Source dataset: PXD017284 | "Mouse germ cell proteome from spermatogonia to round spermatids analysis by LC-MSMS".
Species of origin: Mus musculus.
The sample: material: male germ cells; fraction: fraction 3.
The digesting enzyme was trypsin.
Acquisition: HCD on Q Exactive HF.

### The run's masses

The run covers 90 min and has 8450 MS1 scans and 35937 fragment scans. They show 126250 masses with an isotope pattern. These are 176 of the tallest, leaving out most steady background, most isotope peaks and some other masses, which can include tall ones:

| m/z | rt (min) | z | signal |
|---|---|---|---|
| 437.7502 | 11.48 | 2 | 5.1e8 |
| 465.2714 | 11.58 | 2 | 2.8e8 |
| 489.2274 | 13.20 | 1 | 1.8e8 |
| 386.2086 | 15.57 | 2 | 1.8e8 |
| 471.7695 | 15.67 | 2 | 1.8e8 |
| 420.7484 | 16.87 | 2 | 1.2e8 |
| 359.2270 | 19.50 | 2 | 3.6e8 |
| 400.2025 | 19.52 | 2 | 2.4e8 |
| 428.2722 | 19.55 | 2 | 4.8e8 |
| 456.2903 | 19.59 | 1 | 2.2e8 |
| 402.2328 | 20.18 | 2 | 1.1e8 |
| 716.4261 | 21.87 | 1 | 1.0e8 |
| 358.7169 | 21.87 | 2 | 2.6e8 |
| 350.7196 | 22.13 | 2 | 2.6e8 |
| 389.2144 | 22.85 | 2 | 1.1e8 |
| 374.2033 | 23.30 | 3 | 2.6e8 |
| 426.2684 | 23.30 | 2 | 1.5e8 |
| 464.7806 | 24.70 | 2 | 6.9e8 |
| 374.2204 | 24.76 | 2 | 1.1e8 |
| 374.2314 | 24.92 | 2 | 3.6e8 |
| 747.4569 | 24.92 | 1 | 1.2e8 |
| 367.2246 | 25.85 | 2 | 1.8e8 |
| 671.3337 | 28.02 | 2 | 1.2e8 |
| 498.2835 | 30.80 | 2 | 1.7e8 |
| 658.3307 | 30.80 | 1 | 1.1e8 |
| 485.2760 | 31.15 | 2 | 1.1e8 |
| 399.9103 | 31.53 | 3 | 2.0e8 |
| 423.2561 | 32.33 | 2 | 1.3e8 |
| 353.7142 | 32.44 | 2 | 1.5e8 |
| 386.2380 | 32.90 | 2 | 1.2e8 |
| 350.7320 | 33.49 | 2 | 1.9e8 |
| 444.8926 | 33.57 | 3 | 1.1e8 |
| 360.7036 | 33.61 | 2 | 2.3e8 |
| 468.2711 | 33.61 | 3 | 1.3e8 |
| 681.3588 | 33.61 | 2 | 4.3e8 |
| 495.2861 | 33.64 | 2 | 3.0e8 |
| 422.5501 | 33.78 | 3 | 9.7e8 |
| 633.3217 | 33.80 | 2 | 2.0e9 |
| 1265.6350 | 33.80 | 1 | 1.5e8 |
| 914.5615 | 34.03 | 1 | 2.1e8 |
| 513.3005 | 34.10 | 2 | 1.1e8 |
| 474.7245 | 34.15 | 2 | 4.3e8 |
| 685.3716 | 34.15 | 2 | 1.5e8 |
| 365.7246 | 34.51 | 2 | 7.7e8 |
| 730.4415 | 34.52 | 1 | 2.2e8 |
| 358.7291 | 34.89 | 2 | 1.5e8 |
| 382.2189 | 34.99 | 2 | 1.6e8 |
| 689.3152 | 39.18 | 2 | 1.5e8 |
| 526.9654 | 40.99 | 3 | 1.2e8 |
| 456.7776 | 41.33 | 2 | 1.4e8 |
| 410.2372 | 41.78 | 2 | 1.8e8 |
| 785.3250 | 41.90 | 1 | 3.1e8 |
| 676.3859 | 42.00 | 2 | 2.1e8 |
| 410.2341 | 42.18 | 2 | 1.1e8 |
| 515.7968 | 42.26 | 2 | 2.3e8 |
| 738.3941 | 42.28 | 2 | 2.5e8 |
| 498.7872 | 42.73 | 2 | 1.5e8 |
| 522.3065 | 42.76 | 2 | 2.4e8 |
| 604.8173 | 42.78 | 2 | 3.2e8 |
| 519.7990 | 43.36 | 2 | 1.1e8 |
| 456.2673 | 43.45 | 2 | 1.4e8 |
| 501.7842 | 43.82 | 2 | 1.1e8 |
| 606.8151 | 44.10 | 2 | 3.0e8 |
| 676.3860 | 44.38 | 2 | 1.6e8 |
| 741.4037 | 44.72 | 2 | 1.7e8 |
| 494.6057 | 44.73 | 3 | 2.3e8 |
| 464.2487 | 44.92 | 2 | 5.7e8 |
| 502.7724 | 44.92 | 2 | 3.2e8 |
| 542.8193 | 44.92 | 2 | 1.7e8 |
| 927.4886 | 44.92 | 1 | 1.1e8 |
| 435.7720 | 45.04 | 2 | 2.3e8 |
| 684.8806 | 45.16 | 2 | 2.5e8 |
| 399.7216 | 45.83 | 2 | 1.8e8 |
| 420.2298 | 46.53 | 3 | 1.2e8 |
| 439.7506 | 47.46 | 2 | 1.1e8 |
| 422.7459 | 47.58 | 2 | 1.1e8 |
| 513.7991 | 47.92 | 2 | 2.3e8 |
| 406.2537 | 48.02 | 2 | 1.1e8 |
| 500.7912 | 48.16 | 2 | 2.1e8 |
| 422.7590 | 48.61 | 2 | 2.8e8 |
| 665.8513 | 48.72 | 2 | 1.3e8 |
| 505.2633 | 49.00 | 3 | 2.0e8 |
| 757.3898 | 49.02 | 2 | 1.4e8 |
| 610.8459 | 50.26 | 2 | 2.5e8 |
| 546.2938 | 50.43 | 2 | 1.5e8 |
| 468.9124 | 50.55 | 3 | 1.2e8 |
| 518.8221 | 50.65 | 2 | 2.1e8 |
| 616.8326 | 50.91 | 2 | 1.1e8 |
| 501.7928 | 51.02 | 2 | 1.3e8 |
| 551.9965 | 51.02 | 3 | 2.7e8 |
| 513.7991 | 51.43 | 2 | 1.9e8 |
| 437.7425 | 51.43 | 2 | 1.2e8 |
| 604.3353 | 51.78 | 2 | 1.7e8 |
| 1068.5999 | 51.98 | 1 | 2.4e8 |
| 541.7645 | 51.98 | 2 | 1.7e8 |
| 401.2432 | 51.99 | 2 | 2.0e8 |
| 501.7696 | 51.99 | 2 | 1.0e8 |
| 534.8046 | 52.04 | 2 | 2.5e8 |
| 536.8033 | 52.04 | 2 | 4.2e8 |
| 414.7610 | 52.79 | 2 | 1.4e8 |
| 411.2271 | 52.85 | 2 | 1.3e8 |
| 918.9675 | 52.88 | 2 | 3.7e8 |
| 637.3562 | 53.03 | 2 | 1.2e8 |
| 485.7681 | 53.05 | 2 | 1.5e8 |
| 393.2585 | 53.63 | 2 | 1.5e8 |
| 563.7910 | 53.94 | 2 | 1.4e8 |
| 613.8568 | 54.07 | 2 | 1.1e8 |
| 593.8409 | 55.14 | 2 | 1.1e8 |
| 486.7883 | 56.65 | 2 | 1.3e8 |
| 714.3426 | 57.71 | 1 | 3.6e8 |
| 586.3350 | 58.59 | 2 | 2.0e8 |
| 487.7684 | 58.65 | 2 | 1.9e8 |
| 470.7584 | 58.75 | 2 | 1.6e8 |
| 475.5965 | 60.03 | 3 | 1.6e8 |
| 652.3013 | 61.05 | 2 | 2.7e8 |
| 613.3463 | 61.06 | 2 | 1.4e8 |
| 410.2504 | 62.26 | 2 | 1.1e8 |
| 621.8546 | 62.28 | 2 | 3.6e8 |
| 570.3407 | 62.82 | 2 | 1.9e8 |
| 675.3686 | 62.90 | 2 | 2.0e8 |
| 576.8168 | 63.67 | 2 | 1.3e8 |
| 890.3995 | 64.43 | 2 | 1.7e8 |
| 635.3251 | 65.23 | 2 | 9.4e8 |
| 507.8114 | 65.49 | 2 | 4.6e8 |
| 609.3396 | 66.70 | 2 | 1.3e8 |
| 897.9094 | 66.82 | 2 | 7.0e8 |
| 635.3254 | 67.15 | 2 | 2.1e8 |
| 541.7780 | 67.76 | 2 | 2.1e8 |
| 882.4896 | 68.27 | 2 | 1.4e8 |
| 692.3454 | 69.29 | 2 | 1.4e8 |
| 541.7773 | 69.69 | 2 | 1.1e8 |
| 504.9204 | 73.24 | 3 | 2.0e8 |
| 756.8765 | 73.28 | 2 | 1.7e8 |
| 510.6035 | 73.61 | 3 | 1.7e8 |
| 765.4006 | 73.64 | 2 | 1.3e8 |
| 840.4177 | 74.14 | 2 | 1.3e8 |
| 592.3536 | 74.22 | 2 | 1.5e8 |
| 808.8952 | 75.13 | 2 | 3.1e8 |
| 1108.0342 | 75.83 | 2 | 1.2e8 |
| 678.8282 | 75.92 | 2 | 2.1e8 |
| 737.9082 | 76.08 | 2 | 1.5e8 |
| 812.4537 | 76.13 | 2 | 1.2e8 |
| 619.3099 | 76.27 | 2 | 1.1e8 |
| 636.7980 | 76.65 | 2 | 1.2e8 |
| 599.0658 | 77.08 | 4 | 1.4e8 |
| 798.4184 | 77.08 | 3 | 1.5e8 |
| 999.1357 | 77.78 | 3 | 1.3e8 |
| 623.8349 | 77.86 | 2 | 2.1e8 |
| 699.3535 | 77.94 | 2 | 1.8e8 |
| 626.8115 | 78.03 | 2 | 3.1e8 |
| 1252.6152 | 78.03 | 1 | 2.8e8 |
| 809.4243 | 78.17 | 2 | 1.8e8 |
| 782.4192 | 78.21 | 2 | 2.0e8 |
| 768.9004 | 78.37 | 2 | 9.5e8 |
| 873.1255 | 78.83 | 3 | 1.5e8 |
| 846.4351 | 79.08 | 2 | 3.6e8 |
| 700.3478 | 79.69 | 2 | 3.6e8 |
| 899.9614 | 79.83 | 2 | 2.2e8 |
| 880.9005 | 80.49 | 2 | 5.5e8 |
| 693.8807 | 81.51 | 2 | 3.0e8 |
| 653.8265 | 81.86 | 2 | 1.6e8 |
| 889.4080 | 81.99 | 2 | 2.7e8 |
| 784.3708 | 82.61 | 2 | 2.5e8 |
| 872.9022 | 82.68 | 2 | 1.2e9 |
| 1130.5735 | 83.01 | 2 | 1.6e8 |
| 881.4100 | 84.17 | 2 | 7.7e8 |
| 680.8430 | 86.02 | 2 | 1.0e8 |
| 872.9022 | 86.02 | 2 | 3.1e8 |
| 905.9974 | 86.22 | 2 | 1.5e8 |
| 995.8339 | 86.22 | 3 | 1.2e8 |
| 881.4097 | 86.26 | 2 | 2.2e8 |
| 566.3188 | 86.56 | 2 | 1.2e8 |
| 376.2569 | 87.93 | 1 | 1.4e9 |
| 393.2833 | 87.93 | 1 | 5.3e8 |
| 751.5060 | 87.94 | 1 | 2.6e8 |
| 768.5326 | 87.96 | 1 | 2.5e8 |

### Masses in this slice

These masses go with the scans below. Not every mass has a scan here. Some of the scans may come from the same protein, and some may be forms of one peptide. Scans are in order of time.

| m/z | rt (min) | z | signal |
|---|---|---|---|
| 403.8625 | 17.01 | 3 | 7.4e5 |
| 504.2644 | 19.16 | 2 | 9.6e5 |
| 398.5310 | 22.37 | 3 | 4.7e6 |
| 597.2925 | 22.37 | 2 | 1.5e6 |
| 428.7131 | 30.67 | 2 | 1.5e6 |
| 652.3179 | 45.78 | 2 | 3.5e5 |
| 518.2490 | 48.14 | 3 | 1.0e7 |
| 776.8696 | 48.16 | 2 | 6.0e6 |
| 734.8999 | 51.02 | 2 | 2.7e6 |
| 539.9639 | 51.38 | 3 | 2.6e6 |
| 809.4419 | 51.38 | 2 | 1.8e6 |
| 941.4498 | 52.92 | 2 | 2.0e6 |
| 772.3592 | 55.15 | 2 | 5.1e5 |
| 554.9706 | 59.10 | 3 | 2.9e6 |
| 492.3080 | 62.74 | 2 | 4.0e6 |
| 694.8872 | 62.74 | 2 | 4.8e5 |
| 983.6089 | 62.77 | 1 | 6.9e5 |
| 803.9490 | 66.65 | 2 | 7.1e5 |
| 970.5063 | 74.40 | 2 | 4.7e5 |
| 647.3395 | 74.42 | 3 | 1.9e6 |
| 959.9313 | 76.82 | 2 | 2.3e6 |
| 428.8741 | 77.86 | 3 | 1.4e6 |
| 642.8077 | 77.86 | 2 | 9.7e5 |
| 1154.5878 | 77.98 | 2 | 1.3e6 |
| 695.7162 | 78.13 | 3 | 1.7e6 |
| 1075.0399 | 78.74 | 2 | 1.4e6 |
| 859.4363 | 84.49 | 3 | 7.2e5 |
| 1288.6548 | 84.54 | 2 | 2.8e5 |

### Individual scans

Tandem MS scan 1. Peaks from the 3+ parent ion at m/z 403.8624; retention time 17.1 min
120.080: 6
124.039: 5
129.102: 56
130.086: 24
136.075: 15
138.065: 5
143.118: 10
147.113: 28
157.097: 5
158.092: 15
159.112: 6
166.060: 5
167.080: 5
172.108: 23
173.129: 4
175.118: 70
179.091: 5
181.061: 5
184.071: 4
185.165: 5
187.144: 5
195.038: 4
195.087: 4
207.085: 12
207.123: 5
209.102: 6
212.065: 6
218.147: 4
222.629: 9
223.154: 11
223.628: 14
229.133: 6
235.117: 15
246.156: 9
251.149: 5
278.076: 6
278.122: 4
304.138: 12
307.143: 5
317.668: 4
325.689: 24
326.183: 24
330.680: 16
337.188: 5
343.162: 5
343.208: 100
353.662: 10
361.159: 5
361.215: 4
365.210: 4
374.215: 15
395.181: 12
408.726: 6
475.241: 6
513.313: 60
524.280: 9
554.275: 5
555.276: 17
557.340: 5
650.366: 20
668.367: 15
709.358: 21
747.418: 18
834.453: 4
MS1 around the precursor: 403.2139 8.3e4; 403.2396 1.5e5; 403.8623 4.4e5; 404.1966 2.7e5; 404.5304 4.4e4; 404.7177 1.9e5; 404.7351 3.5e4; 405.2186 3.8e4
Assignment: NNM[+15.9949]SPHGIPAR (0.99)
From: Metastasis-associated protein MTA1 (Mta1, Q8K4B0)
Assigned peaks: y3 (343.21), y1 (175.12), y5 (513.31), y6^2 (325.69), y3-17 (326.18), y3^2 (172.11), y6 (650.37), y7 (747.42), int(PH) (235.12), y7^2 (374.22), y1-17 (158.09), y2 (246.16), b2-17 (212.07), y8-18^2 (408.73), y2-17 (229.13), int(PH-28) (207.12), int(HG) (195.09), y8 (834.45)

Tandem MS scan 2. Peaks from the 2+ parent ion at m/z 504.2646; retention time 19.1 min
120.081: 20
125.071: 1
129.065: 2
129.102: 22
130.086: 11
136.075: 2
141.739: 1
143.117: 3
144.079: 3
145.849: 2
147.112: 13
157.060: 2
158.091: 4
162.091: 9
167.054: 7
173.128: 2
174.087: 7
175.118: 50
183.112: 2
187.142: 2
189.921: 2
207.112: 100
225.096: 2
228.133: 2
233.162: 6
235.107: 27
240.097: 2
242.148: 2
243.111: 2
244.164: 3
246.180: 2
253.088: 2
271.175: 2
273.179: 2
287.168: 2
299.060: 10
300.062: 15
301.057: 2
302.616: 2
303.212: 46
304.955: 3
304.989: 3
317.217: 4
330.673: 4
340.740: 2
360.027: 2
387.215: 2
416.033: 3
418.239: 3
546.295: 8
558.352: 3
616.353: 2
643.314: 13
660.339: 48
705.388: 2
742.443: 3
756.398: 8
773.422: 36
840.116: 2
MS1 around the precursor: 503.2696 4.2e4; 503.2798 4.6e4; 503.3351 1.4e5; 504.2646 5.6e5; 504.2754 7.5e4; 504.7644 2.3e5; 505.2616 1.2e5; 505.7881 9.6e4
Assignment: SFINQDKR (0.99)
From: Hsp90 co-chaperone Cdc37-like 1 (Cdc37l1, Q9CZP7)
Assigned peaks: a2 (207.11), y1 (175.12), y5 (660.34), y2 (303.21), y6 (773.42), b2 (235.11), imm. F (120.08), y5-17 (643.31), y4 (546.30), y6-17 (756.40), y1-17 (158.09), y5^2 (330.67), y3 (418.24), int(IN) (228.13), y6^2 (387.22)

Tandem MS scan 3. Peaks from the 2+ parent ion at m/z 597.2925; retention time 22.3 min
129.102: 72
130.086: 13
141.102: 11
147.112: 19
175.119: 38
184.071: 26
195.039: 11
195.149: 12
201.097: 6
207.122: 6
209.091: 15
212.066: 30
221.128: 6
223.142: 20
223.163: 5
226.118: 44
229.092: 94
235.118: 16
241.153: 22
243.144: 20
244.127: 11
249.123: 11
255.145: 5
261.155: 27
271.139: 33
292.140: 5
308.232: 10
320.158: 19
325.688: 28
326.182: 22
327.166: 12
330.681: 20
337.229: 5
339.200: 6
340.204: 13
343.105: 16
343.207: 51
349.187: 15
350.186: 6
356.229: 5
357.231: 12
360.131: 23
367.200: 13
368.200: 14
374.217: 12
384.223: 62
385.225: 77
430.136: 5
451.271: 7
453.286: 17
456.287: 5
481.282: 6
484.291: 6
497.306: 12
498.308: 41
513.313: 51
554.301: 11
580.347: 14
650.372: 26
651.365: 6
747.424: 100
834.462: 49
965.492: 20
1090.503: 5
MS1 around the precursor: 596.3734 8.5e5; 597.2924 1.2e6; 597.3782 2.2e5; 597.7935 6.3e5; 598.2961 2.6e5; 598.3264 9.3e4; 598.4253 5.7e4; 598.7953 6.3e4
Relative to scan 1, the neutral mass is about 15.99 Da lighter. Recurring here: scan 1's y1, y3, y5, y6, y6^2, y7, y7^2 and y8.
Assignment: NNMSPHGIPAR (0.99)
From: Metastasis-associated protein MTA1 (Mta1, Q8K4B0)
Assigned peaks: y7 (747.42), b2 (229.09), y3 (343.21), y5 (513.31), y8 (834.46), y1 (175.12), b2-17 (212.07), y6^2 (325.69), y6 (650.37), b3 (360.13), y3-17 (326.18), y9 (965.49), int(PH) (235.12), b3-17 (343.11), y7^2 (374.22), int(PH-28) (207.12), int(GIPA) (339.20), a2 (201.10), b4-17 (430.14), int(PHG) (292.14), y4 (456.29)

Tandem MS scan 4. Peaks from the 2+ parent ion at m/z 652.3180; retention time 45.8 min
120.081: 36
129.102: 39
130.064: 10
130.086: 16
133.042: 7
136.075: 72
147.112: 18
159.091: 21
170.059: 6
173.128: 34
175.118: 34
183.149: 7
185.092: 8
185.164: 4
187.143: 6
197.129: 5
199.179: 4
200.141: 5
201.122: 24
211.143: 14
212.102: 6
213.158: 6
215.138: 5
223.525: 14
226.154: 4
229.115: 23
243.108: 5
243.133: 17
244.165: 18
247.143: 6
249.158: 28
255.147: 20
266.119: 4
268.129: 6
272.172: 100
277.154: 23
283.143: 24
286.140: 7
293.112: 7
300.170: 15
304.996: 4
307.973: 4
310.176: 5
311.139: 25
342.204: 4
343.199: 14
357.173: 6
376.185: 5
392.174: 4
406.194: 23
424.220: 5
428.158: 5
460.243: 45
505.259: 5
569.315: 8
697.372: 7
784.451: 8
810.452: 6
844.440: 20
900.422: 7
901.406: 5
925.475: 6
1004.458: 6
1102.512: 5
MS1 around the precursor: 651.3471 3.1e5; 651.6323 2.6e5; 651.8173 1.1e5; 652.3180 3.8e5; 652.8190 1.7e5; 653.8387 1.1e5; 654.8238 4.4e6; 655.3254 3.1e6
Assignment: WLC[+57.0215]PSTVPSEK (0.80)
From: Kinetochore-associated protein 1 (Kntc1, Q8C3Y4), if the peptide is right
Assigned peaks: a2 (272.17), y4 (460.24), y1-18 (129.10), imm. W (159.09), y8 (844.44), y1 (147.11), y1-17 (130.09), b2 (300.17), int(PST) (286.14), imm. C(cam) (133.04), y9 (1004.46), int(PST-18) (268.13)

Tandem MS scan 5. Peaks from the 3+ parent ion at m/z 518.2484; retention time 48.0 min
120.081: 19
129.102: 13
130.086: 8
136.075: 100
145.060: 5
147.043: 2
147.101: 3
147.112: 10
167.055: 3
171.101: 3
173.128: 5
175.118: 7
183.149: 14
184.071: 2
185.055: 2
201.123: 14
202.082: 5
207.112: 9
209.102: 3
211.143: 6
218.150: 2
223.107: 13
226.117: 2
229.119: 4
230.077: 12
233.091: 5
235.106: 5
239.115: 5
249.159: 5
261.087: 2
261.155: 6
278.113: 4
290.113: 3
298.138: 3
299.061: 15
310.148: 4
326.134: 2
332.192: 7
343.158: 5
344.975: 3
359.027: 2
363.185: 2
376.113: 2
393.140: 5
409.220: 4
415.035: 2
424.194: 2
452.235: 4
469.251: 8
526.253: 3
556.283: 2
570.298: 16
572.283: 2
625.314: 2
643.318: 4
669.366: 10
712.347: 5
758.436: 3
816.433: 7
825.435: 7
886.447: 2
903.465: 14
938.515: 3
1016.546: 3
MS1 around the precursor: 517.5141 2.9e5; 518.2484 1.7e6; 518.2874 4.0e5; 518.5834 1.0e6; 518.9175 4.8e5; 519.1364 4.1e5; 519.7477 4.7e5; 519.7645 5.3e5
Assignment: GSYNDLSFVTHANK (0.99)
From: Phosphatidylserine decarboxylase proenzyme, mitochondrial (Pisd, Q8BSF4)
Assigned peaks: imm. Y (136.08), imm. F (120.08), y5 (570.30), y8 (903.47), int(LS) (201.12), y1-18 (129.10), int(ND) (230.08), y6 (669.37), y1 (147.11), int(SF-28) (207.11), y4 (469.25), y1-17 (130.09), y3 (332.19), y7 (816.43), y2 (261.16), int(YND) (393.14), int(TH) (239.12), int(NDL) (343.16), int(LS-28) (173.13), int(ND-28) (202.08), b2 (145.06), int(SF) (235.11), y8^2 (452.24), int(YN) (278.11), int(THA) (310.15), int(DL) (229.12), int(VTHA) (409.22), y9 (1016.55), int(HA) (209.10), b3-18 (290.11), int(THAN) (424.19), y8-17 (886.45)

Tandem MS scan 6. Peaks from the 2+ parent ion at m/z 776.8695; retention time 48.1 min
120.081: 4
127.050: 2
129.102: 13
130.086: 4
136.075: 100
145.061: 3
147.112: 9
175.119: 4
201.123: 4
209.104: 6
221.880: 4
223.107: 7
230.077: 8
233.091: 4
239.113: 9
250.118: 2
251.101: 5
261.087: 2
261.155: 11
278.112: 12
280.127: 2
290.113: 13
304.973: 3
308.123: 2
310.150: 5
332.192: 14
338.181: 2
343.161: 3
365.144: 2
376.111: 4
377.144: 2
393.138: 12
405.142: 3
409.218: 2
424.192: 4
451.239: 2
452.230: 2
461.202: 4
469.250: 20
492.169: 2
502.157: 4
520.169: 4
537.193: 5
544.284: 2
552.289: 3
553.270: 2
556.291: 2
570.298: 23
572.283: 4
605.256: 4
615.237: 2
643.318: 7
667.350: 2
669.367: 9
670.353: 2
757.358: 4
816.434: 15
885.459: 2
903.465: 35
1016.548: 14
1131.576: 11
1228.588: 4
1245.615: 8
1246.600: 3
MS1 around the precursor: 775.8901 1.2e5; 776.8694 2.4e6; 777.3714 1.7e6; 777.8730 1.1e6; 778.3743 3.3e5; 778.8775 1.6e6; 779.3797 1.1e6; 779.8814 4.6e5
The same neutral mass as scan 5, in a different charge state and at about the same time. The peaks in common include scan 5's y2, y3, y4, y5, y6, y7, y8 and y9.
Assignment: GSYNDLSFVTHANK (0.99)
From: Phosphatidylserine decarboxylase proenzyme, mitochondrial (Pisd, Q8BSF4)
Assigned peaks: imm. Y (136.08), y8 (903.47), y5 (570.30), y4 (469.25), y7 (816.43), y9 (1016.55), y3 (332.19), y1-18 (129.10), b3-18 (290.11), int(YN) (278.11), int(YND) (393.14), y10 (1131.58), y2 (261.16), y1 (147.11), y6 (669.37), int(TH) (239.11), y11 (1245.62), int(ND) (230.08), int(SY-28) (223.11), int(HA) (209.10), int(SY) (251.10), int(THA) (310.15), b5 (537.19), int(SY-18) (233.09), b5-17 (520.17), y1-17 (130.09), y11-17 (1228.59), int(LS) (201.12), imm. F (120.08), int(THAN) (424.19), b2 (145.06), y5-18 (552.29), int(NDL) (343.16), b4-17 (405.14), y8-18 (885.46), y5-17 (553.27), int(YN-28) (250.12), b2-18 (127.05), y4-18 (451.24), b3 (308.12), a3 (280.13), int(SYN) (365.14), int(VTHA) (409.22), int(VTH) (338.18)

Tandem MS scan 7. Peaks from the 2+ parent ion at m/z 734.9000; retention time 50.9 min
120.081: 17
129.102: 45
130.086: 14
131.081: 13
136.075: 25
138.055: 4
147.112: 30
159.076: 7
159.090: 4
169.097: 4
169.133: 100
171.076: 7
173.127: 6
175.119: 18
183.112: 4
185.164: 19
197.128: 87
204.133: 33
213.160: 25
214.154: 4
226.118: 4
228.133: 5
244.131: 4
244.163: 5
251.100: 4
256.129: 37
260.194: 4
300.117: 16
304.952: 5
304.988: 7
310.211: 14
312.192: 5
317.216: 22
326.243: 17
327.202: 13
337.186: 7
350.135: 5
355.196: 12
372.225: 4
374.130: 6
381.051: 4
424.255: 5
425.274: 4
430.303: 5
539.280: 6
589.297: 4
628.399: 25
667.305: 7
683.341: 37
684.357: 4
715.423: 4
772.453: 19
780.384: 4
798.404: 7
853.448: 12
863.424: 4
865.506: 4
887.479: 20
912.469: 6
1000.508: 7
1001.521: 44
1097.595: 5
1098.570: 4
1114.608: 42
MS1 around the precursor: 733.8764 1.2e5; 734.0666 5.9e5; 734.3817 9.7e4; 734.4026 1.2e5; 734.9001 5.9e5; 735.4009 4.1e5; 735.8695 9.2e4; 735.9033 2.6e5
Assignment: SAPVINN[+0.9840]GSPTILGK (0.99)
From: Metastasis-associated protein MTA1 (Mta1, Q8K4B0)
Assigned peaks: y1-18 (129.10), y10 (1001.52), y11 (1114.61), b3 (256.13), y2 (204.13), y1 (147.11), y6 (628.40), y3 (317.22), y9 (887.48), y8 (772.45), y1-17 (130.09), int(PVI) (310.21), a2 (131.08), a4 (327.20), b4 (355.20), b2 (159.08), b4-18 (337.19), int(NN[+0.9840]GS) (374.13), int(PVINN[+0.9840]) (539.28), int(PTI) (312.19), int(PVIN) (424.26), a3 (228.13), y4 (430.30), int(PTIL) (425.27)

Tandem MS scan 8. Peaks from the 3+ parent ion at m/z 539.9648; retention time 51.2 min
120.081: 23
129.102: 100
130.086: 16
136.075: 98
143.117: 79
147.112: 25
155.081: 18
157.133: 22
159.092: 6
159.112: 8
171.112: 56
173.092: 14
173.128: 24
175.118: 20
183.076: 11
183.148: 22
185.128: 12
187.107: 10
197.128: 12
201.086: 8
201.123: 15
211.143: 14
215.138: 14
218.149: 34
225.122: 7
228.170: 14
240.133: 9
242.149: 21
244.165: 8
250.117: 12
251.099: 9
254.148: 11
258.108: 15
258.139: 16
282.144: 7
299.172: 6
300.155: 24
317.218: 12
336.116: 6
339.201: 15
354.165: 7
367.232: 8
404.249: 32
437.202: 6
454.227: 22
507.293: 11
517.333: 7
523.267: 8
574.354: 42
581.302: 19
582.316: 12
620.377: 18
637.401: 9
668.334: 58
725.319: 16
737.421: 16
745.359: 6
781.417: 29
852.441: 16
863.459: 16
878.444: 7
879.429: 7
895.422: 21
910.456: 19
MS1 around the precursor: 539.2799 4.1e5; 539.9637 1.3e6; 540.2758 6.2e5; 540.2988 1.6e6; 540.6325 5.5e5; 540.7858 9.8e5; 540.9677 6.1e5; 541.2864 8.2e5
Assignment: EAVKPLQDYGISVAK (0.99)
From: Thioredoxin domain-containing protein 16 (Txndc16, Q7TN22)
Assigned peaks: y1-18 (129.10), imm. Y (136.08), y6 (574.35), y2 (218.15), y4 (404.25), y1 (147.11), b3 (300.16), int(PLQD) (454.23), b6-18 (620.38), y8 (852.44), b8-18 (863.46), y1-17 (130.09), y7 (737.42), y2-17 (201.12), int(PLQ) (339.20), a2 (173.09), y3 (317.22), b2-18 (183.08), b5-18^2 (254.15), b5-18 (507.29), y3^2 (159.11), b2 (201.09), y5 (517.33), b3-18 (282.14), int(DYG) (336.12)
Probably mixed in: GLEISGTFTR, charge 2, m/z 540.79; its peaks: b2 (171.11), y1 (175.12), y5 (581.30), y6 (668.33), y7 (781.42), y8 (910.46)

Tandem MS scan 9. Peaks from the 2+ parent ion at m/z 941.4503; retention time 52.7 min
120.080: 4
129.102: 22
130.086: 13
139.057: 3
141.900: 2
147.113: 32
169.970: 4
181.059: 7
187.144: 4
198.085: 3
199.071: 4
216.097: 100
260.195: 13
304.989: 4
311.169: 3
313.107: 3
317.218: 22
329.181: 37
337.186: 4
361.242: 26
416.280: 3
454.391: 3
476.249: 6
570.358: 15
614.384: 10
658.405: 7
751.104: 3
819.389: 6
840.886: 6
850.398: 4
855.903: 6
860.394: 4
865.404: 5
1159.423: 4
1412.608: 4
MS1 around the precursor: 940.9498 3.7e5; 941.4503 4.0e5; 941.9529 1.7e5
Assignment: none found

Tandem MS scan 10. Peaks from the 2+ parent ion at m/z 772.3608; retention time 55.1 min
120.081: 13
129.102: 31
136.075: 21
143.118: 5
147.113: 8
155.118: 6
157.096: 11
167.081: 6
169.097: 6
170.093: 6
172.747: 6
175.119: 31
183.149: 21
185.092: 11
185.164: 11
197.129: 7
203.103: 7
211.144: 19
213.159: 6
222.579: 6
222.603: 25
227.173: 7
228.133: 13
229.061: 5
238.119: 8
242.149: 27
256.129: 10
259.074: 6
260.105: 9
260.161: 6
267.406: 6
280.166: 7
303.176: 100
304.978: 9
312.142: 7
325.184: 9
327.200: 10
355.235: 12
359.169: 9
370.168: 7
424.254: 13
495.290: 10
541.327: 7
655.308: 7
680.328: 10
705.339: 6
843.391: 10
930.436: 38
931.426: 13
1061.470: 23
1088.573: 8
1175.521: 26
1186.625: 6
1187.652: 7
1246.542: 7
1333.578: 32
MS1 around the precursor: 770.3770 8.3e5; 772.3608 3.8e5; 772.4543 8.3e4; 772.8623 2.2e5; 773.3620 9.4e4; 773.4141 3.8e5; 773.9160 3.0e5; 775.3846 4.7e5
Assignment: LPSANMSYYVDQR (0.99)
From: Intraflagellar transport protein 140 homolog (Ift140, E9PY46)
Assigned peaks: y2 (303.18), y7 (930.44), y11 (1333.58), y1 (175.12), y9 (1175.52), y8 (1061.47), a2 (183.15), imm. Y (136.08), b2 (211.14), int(PS) (185.09), int(PS-28) (157.10), y5 (680.33), y6 (843.39), int(PSA) (256.13), int(PSA-18) (238.12), y10 (1246.54), b3-18 (280.17), int(PS-18) (167.08)

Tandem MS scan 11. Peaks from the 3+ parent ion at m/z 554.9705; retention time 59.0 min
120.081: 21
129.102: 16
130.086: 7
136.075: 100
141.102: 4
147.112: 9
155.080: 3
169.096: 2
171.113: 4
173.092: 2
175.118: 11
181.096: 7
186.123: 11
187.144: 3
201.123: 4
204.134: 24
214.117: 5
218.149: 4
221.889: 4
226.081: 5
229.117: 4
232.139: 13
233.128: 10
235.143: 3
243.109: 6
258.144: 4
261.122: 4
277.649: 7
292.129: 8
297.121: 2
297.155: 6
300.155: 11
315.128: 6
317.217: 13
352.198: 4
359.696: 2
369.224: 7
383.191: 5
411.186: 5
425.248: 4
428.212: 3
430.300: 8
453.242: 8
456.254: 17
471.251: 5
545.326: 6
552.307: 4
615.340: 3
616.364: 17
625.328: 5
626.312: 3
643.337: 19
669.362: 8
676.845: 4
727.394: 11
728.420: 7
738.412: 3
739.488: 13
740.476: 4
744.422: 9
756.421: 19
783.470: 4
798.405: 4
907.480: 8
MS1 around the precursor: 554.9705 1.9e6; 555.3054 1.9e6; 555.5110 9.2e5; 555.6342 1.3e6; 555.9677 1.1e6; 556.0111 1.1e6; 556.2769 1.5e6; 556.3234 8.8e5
Assignment: KENVTALYQADLLGK (0.99)
From: Kinetochore-associated protein 1 (Kntc1, Q8C3Y4)
Assigned peaks: imm. Y (136.08), y2 (204.13), b6 (643.34), b7 (756.42), y6 (616.36), y1-18 (129.10), y3 (317.22), int(ADL) (300.16), y7-17 (727.39), y2-18 (186.12), y1 (147.11), y7 (744.42), b4-18 (453.24), y4 (430.30), int(YQ) (292.13), y8 (907.48), b5-18^2 (277.65), y1-17 (130.09), int(QAD) (315.13), y5 (545.33), b6-18 (625.33), b4 (471.25), int(NV) (214.12), int(DL) (229.12), int(VT) (201.12), int(LG) (171.11), b2 (258.14), b7-18 (738.41), a6 (615.34), int(QADL) (428.21), b6-17 (626.31), int(TA-18) (155.08), int(TA) (173.09)

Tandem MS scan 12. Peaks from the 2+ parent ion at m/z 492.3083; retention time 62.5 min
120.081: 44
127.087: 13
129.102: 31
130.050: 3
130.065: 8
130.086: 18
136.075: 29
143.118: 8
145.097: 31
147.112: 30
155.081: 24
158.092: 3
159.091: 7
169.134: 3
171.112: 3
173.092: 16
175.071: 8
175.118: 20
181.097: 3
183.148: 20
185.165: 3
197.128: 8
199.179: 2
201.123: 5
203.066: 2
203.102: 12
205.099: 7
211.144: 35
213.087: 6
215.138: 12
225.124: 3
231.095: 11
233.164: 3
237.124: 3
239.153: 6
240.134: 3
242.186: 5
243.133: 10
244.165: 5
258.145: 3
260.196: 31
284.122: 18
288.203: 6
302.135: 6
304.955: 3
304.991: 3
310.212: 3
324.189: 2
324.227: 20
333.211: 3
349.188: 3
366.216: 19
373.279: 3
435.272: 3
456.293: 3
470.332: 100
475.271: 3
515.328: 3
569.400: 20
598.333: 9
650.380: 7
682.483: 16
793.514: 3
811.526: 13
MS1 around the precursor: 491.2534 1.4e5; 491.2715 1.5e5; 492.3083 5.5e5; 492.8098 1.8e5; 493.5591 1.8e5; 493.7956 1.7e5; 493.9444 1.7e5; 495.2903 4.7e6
Assignment: ATELVPLLK (0.99)
From: Kinetochore-associated protein 1 (Kntc1, Q8C3Y4)
Assigned peaks: y4 (470.33), int(PL) (211.14), y1-18 (129.10), a2 (145.10), y2 (260.20), y1 (147.11), b2-18 (155.08), int(PLL) (324.23), y5 (569.40), int(PL-28) (183.15), b3-18 (284.12), y1-17 (130.09), b2 (173.09), y6 (682.48), y7 (811.53), int(TE-28) (203.10), int(EL-28) (215.14), int(TE) (231.10), int(EL) (243.13), int(VP) (197.13), int(TE-18) (213.09), b3 (302.14), y2-18 (242.19), y7-18 (793.51), y3 (373.28), int(LVP) (310.21), int(VP-28) (169.13), int(EL-18) (225.12)

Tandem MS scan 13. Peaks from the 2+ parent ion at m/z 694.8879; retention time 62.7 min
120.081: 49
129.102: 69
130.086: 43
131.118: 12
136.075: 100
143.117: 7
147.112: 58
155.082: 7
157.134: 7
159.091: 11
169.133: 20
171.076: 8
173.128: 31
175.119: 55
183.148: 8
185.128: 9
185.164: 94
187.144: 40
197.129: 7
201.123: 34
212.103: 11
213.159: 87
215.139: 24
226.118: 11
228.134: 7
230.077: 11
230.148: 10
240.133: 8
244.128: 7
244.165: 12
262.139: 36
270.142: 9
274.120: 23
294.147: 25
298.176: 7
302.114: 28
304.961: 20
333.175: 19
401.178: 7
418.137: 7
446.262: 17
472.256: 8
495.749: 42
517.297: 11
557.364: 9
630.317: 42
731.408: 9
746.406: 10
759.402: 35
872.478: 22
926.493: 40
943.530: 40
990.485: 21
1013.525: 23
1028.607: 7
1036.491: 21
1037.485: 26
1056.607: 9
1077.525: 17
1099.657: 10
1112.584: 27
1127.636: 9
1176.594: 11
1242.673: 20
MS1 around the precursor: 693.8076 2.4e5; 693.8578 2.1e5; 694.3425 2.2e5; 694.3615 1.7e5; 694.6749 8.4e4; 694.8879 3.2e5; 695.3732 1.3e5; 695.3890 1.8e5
Assignment: RDISSSLIALADK (0.99)
From: Metastasis-associated protein MTA1 (Mta1, Q8K4B0)
Assigned peaks: y1-18 (129.10), y1 (147.11), y1-17 (130.09), b9 (943.53), b9-17 (926.49), y2 (262.14), b7 (759.40), b8 (872.48), b12 (1242.67), y3 (333.18), y4 (446.26), y5 (517.30), y11-18 (1099.66), a7 (731.41), b11 (1127.64), b10 (1056.61), b4 (472.26), a10 (1028.61), y2-18 (244.13)

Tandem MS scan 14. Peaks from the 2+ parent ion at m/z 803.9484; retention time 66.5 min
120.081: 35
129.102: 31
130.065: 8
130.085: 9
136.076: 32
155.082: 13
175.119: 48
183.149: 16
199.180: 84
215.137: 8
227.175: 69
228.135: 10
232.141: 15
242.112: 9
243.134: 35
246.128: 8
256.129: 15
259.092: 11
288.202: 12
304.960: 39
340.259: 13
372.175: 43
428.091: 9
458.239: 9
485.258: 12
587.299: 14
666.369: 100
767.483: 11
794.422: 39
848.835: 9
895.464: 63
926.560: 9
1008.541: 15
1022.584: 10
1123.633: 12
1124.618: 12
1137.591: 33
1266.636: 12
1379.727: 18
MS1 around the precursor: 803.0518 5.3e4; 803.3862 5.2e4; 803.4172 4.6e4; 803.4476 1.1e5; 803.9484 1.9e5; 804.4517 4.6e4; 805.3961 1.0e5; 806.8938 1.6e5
Assignment: LILEELTQPSHLGR with an M+1 precursor (0.99)
From: Coiled-coil domain-containing protein 18 (Ccdc18, Q640L5)
Assigned peaks: y6 (666.37), a2 (199.18), b2 (227.18), y8 (895.46), y1 (175.12), int(LEE) (372.18), y7 (794.42), int(LE) (243.13), y10 (1137.59), y12 (1379.73), y2 (232.14), y9 (1008.54), b3 (340.26), y11 (1266.64), int(ILEE) (485.26), b10 (1124.62), int(EE) (259.09), int(LT) (215.14)

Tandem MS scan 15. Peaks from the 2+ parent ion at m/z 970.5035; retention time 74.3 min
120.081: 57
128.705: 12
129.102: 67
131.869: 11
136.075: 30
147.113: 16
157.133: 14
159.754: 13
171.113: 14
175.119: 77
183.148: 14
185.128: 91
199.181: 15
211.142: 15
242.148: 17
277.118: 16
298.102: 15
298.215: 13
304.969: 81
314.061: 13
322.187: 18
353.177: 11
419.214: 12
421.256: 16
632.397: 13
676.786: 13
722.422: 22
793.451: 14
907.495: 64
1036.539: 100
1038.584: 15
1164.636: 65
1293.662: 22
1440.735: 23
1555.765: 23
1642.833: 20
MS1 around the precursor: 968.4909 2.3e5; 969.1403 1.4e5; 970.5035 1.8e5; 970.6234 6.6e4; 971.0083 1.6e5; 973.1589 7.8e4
Assignment: LALSDFEKENATTVVFR (0.99)
From: Kinetochore-associated protein 1 (Kntc1, Q8C3Y4)
Assigned peaks: y9 (1036.54), b2 (185.13), y1 (175.12), y10 (1164.64), y8 (907.50), imm. F (120.08), y12 (1440.74), y13 (1555.77), y6 (722.42), y11 (1293.66), y14 (1642.83), y2 (322.19), y3 (421.26), int(FE) (277.12), a2 (157.13), y7 (793.45), b3 (298.22)

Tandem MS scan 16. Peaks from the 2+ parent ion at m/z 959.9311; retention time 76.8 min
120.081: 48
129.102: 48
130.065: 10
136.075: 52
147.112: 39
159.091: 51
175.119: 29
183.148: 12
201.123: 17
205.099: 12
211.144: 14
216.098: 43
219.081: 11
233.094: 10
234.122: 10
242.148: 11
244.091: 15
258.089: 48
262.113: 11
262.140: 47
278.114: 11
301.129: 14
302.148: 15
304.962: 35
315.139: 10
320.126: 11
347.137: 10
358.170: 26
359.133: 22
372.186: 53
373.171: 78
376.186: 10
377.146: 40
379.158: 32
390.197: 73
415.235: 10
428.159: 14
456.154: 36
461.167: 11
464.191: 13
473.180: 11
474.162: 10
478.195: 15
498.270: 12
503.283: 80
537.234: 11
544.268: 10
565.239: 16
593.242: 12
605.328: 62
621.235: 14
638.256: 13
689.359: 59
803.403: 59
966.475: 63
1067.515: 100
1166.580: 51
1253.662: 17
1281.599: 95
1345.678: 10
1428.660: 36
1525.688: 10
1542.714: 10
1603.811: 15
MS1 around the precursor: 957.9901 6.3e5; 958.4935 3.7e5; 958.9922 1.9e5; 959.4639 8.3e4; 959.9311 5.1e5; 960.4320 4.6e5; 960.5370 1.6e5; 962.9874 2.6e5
Assignment: GSMTNFDVTYNWIQDK (0.99)
From: Endoplasmic reticulum resident protein 44 (Erp44, Q9D1Q6)
Assigned peaks: y8 (1067.52), y10 (1281.60), y4 (503.28), y3-17 (373.17), y3 (390.20), y7 (966.48), y6 (803.40), y5 (689.36), y3-18 (372.19), imm. Y (136.08), y9 (1166.58), imm. W (159.09), b3-18 (258.09), imm. F (120.08), y1-18 (129.10), y2 (262.14), int(TN) (216.10), b4 (377.15), y1 (147.11), y11 (1428.66), int(TYN) (379.16), b4-18 (359.13), int(VT) (201.12), int(TYNW) (565.24), int(QD) (244.09), int(TNFD) (478.20), b6-17 (621.24), int(NW) (301.13), b6 (638.26), int(YNW) (464.19), int(MT-28) (205.10), b5-18 (473.18), int(IQ) (242.15), int(SM) (219.08), int(YN) (278.11), int(SMT) (320.13), int(MT) (233.09), b5-17 (474.16), y12 (1542.71), int(MTN) (347.14), y12-17 (1525.69)

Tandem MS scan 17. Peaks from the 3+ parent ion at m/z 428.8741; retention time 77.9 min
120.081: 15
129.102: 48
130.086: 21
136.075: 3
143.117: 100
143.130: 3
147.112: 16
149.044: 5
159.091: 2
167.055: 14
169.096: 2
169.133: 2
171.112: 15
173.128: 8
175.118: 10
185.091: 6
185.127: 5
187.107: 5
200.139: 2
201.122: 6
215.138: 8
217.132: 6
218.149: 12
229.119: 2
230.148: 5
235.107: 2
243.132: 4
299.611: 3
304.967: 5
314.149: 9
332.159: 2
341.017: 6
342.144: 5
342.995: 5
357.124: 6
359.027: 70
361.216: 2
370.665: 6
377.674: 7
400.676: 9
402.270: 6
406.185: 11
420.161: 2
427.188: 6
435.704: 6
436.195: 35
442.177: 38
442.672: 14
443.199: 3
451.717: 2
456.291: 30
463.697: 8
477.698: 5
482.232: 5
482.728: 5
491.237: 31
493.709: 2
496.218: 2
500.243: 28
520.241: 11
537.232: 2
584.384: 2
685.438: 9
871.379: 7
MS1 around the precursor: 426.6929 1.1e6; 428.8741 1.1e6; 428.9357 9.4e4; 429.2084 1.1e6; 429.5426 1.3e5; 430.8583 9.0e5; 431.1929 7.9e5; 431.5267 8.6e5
Assignment: GIDPFSLDALAK, carrying a calcium ion in place of two protons (+37.947 Da) at an undetermined site (0.90)
From: T-complex protein 1 subunit zeta (Cct6a, P80317)
Assigned peaks: a2 (143.12), y1-18 (129.10), y9-18^2 (491.24), y9^2 (500.24), y1-17 (130.09), y1 (147.11), b2 (171.11), imm. F (120.08), y2 (218.15), int(PFS-18) (314.15), y2-17 (201.12), y4 (402.27), y8-17^2 (443.20), y8^2 (451.72), y5-18 (537.23), int(PFS) (332.16), y2-18 (200.14)

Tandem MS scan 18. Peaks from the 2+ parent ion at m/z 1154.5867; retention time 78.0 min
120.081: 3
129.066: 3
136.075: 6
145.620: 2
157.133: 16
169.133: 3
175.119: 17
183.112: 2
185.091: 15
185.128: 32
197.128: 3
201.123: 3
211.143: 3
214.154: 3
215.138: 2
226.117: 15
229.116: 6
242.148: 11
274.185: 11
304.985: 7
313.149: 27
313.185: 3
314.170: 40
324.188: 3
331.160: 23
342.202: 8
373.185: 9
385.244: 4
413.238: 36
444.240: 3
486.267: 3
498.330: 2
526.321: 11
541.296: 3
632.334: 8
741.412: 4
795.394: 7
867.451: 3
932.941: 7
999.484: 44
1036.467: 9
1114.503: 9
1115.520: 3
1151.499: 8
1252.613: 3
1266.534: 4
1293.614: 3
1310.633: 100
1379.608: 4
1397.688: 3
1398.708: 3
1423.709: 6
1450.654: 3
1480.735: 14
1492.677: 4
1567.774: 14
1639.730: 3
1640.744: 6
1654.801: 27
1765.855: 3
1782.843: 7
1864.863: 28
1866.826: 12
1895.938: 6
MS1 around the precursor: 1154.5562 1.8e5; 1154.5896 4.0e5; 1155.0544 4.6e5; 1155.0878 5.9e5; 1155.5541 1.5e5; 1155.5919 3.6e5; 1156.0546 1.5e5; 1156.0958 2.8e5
Assignment: AIEVLQSSGLPVDGFYTQEVR (0.99)
From: Cancer-related nucleoside-triphosphatase homolog (Ntpcr, Q9CQA9)
Assigned peaks: y11 (1310.63), y8 (999.48), b3 (314.17), b4 (413.24), b2 (185.13), y15 (1654.80), y1 (175.12), a2 (157.13), y13 (1480.74), y14 (1567.77), y2 (274.19), int(LQ) (242.15), b5 (526.32), y9 (1114.50), y5 (632.33), int(IEV) (342.20), y16 (1782.84), y6 (795.39), imm. Y (136.08), int(EV) (229.12), y17 (1895.94), y12 (1423.71), b7 (741.41), a4 (385.24), int(IEV-18) (324.19), int(LQ-28) (214.15), int(PV-28) (169.13), y11-17 (1293.61), int(LP) (211.14), b9-18 (867.45), imm. F (120.08), int(EV-28) (201.12), int(PV) (197.13), a5 (498.33)

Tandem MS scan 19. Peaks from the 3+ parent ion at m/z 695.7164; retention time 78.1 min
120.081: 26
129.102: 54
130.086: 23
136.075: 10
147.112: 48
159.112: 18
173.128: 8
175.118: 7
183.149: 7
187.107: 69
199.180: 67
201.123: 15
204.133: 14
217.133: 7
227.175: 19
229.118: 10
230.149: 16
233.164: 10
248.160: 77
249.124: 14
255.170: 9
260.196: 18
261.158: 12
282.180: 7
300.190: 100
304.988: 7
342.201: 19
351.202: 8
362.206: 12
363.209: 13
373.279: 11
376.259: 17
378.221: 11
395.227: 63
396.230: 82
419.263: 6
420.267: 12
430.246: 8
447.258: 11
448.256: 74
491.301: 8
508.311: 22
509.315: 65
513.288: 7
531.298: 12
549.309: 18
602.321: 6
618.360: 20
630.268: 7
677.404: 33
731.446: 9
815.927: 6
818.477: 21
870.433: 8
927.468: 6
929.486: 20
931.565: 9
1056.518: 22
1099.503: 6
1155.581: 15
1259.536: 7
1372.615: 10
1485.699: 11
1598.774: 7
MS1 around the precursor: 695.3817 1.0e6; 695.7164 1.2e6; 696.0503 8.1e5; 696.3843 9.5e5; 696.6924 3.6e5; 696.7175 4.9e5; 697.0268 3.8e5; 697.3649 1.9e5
Assignment: IIDLIDREQGGDC[+57.0215]LLLLK with an M+1 precursor (0.90)
From: Kinetochore-associated protein 1 (Kntc1, Q8C3Y4)
Assigned peaks: a2 (199.18), y1-18 (129.10), y1 (147.11), y1-17 (130.09), y16^2 (929.49), b3 (342.20), b2 (227.18), y2 (260.20), b13 (1485.70), y3 (373.28), b14 (1598.77)

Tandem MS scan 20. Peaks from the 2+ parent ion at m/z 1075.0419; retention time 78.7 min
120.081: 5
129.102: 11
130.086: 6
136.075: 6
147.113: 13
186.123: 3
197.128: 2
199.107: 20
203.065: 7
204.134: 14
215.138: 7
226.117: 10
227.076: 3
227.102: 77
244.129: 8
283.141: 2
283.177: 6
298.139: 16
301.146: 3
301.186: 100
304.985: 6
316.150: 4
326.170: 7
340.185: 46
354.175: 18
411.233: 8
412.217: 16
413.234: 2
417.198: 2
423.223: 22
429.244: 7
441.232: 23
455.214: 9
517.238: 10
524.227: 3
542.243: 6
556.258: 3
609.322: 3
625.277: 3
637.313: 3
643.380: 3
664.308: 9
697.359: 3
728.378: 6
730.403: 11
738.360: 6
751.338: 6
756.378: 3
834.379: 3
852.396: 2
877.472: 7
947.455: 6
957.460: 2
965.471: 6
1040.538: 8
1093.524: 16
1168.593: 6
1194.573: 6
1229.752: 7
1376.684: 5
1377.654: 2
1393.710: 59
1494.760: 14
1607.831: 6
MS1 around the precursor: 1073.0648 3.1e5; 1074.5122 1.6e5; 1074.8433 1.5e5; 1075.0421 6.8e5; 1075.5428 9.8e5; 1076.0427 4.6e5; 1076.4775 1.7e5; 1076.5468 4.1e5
Assignment: DSLPELTPQQYFSTLQPGK (0.99)
From: Thioredoxin domain-containing protein 16 (Txndc16, Q7TN22)
Assigned peaks: y3 (301.19), int(PE) (227.10), y12 (1393.71), int(LPE) (340.19), int(PELT) (441.23), int(TP) (199.11), int(PQQ) (354.18), y4-17 (412.22), b3-18 (298.14), y13 (1494.76), y2 (204.13), y1 (147.11), y1-18 (129.10), y7 (730.40), int(PQ) (226.12), int(PQQY) (517.24), int(PQQYF) (664.31), y4-18 (411.23), y9 (1040.54), y8 (877.47), b2 (203.07), y4 (429.24), int(LT) (215.14), imm. Y (136.08), b5 (542.24), a7 (728.38), b7-18 (738.36), y10 (1168.59), y14 (1607.83), y3-18 (283.18), int(PQQYFS) (751.34), y1-17 (130.09), imm. F (120.08), y12-17 (1376.68), b3 (316.15), y6 (643.38), y2-18 (186.12), b7 (756.38), b5-18 (524.23), b6-18 (637.31), y12^2 (697.36), int(LT-18) (197.13), int(QPG) (283.14)

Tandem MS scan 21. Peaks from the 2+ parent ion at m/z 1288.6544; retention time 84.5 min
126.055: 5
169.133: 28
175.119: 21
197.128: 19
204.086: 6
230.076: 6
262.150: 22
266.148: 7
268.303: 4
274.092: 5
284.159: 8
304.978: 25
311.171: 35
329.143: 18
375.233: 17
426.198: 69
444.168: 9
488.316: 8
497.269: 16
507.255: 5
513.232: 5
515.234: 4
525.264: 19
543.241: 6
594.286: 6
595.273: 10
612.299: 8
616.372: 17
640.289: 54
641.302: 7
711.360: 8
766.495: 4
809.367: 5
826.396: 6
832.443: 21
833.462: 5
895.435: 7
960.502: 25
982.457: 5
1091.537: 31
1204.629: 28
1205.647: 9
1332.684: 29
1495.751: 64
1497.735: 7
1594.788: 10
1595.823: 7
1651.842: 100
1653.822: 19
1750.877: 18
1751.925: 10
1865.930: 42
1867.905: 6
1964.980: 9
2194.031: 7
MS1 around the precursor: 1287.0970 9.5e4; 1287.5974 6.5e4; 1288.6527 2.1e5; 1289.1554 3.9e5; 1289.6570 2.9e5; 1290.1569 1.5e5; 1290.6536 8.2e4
Assignment: VSPVNDVDVGVYQLMQSEQLLSR (0.99)
From: Charged multivesicular body protein 7 (Chmp7, Q8R1T1)
Assigned peaks: y14 (1651.84), int(PVND) (426.20), y12 (1495.75), int(PVNDVD) (640.29), y16 (1865.93), int(PVN) (311.17), y9 (1091.54), y11 (1332.68), y10 (1204.63), int(PV-28) (169.13), y8 (960.50), y2 (262.15), y7 (832.44), y1 (175.12), int(PV) (197.13), int(PVNDV) (525.26), int(VND) (329.14), y15 (1750.88), y3 (375.23), y5 (616.37), b5 (497.27), b6-17 (595.27), y17 (1964.98), int(NDVD) (444.17), b6 (612.30), b3 (284.16), y4 (488.32), b7 (711.36), b3-18 (266.15), int(ND) (230.08), b8 (826.40), b6-18 (594.29), b8-17 (809.37)

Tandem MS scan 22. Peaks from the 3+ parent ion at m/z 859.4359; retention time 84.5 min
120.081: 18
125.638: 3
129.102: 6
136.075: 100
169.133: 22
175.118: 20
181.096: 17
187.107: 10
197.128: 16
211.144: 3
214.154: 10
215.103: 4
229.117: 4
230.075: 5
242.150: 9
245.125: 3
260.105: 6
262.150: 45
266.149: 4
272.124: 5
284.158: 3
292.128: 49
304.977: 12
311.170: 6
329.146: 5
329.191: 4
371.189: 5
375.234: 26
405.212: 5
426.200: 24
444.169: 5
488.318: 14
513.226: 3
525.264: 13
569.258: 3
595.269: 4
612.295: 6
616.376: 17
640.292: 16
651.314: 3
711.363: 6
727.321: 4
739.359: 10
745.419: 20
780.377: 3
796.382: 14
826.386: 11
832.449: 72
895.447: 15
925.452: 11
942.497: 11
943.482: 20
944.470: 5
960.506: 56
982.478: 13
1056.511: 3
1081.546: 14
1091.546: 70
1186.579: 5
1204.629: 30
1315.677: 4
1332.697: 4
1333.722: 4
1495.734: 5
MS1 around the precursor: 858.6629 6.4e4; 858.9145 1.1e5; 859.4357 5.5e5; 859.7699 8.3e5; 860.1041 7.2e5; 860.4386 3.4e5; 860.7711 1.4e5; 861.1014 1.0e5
Same neutral mass as scan 21, in a different charge state and at about the same time. Recurring here: that scan's y4, y5, y7, y8, y9, y10, y11 and y12.
Assignment: VSPVNDVDVGVYQLMQSEQLLSR (0.99)
From: Charged multivesicular body protein 7 (Chmp7, Q8R1T1)
Assigned peaks: imm. Y (136.08), y7 (832.45), y9 (1091.55), y8 (960.51), int(YQ) (292.13), y2 (262.15), y10 (1204.63), y3 (375.23), int(PV-28) (169.13), y6 (745.42), y1 (175.12), y8-17 (943.48), y5 (616.38), int(PV) (197.13), int(PVNDVD) (640.29), y4 (488.32), b11 (1081.55), b10 (982.48), int(PVNDV) (525.26), b8 (826.39), b9 (925.45), y8-18 (942.50), b2 (187.11), int(QL-28) (214.15), int(QL) (242.15), int(PVN) (311.17), b7 (711.36), b6 (612.30), int(MQ) (260.11), y12 (1495.73), int(YQL) (405.21), int(NDVD) (444.17), y21-18^2 (1186.58), int(ND) (230.08), int(EQL) (371.19), int(VND) (329.15), int(DVG) (272.12), y11 (1332.70), b6-17 (595.27), b3-18 (266.15), int(DV) (215.10), b3 (284.16), y2-17 (245.13)

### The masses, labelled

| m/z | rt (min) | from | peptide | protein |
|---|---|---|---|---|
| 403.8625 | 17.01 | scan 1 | NNM[+15.9949]SPHGIPAR | Mta1 |
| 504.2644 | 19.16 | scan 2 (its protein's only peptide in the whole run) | SFINQDKR | Cdc37l1 (rests on one peptide) |
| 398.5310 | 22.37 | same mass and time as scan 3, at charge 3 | NNMSPHGIPAR | Mta1 |
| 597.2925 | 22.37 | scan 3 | NNMSPHGIPAR | Mta1 |
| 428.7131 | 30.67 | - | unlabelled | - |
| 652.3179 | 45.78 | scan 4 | WLC[+57.0215]PSTVPSEK (uncertain) | Kntc1, if the peptide is right |
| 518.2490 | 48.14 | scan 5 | GSYNDLSFVTHANK | Pisd |
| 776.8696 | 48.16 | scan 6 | GSYNDLSFVTHANK | Pisd |
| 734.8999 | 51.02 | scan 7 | SAPVINN[+0.9840]GSPTILGK | Mta1 |
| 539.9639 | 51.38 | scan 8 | EAVKPLQDYGISVAK | Txndc16 |
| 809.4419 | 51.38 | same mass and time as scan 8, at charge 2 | EAVKPLQDYGISVAK | Txndc16 |
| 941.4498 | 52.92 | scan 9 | unlabelled | - |
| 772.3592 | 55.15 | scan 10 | LPSANMSYYVDQR | Ift140 |
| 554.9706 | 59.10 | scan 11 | KENVTALYQADLLGK | Kntc1 |
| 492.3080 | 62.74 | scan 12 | ATELVPLLK | Kntc1 |
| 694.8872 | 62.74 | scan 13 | RDISSSLIALADK | Mta1 |
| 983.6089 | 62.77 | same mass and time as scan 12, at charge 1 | ATELVPLLK | Kntc1 |
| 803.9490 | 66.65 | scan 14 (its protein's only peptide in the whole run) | LILEELTQPSHLGR with an M+1 precursor | Ccdc18 (rests on one peptide) |
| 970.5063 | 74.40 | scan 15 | LALSDFEKENATTVVFR | Kntc1 |
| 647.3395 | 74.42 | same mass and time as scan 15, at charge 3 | LALSDFEKENATTVVFR | Kntc1 |
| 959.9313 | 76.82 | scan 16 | GSMTNFDVTYNWIQDK | Erp44 |
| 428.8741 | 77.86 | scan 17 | GIDPFSLDALAK, carrying a calcium ion in place of two protons (+37.947 Da) at an undetermined site | Cct6a |
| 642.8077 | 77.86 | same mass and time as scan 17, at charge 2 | GIDPFSLDALAK with a calcium ion in place of two protons (+37.947 Da) (unlocalised) | Cct6a |
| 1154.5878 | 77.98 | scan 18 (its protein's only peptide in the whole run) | AIEVLQSSGLPVDGFYTQEVR | Ntpcr (rests on one peptide) |
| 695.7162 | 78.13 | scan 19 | IIDLIDREQGGDC[+57.0215]LLLLK with an M+1 precursor | Kntc1 |
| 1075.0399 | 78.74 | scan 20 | DSLPELTPQQYFSTLQPGK | Txndc16 |
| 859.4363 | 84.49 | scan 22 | VSPVNDVDVGVYQLMQSEQLLSR | Chmp7 |
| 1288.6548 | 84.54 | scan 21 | VSPVNDVDVGVYQLMQSEQLLSR | Chmp7 |

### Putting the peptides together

- Scans 1, 3, 7 and 13: 3 peptides of Metastasis-associated protein MTA1 (Mta1, Q8K4B0). These scans cover residues 49-61, 446-456 and 568-582 of its 715 residues.
- Scans 8 and 20: 2 peptides of Thioredoxin domain-containing protein 16 (Txndc16, Q7TN22). These scans cover residues 27-45 and 68-82 of its 820 residues.
- Scans 11, 12, 15 and 19: 4 peptides of Kinetochore-associated protein 1 (Kntc1, Q8C3Y4). These scans cover residues 24-38, 706-722, 899-916 and 1497-1505 of its 2207 residues. Scan 4 may belong here too.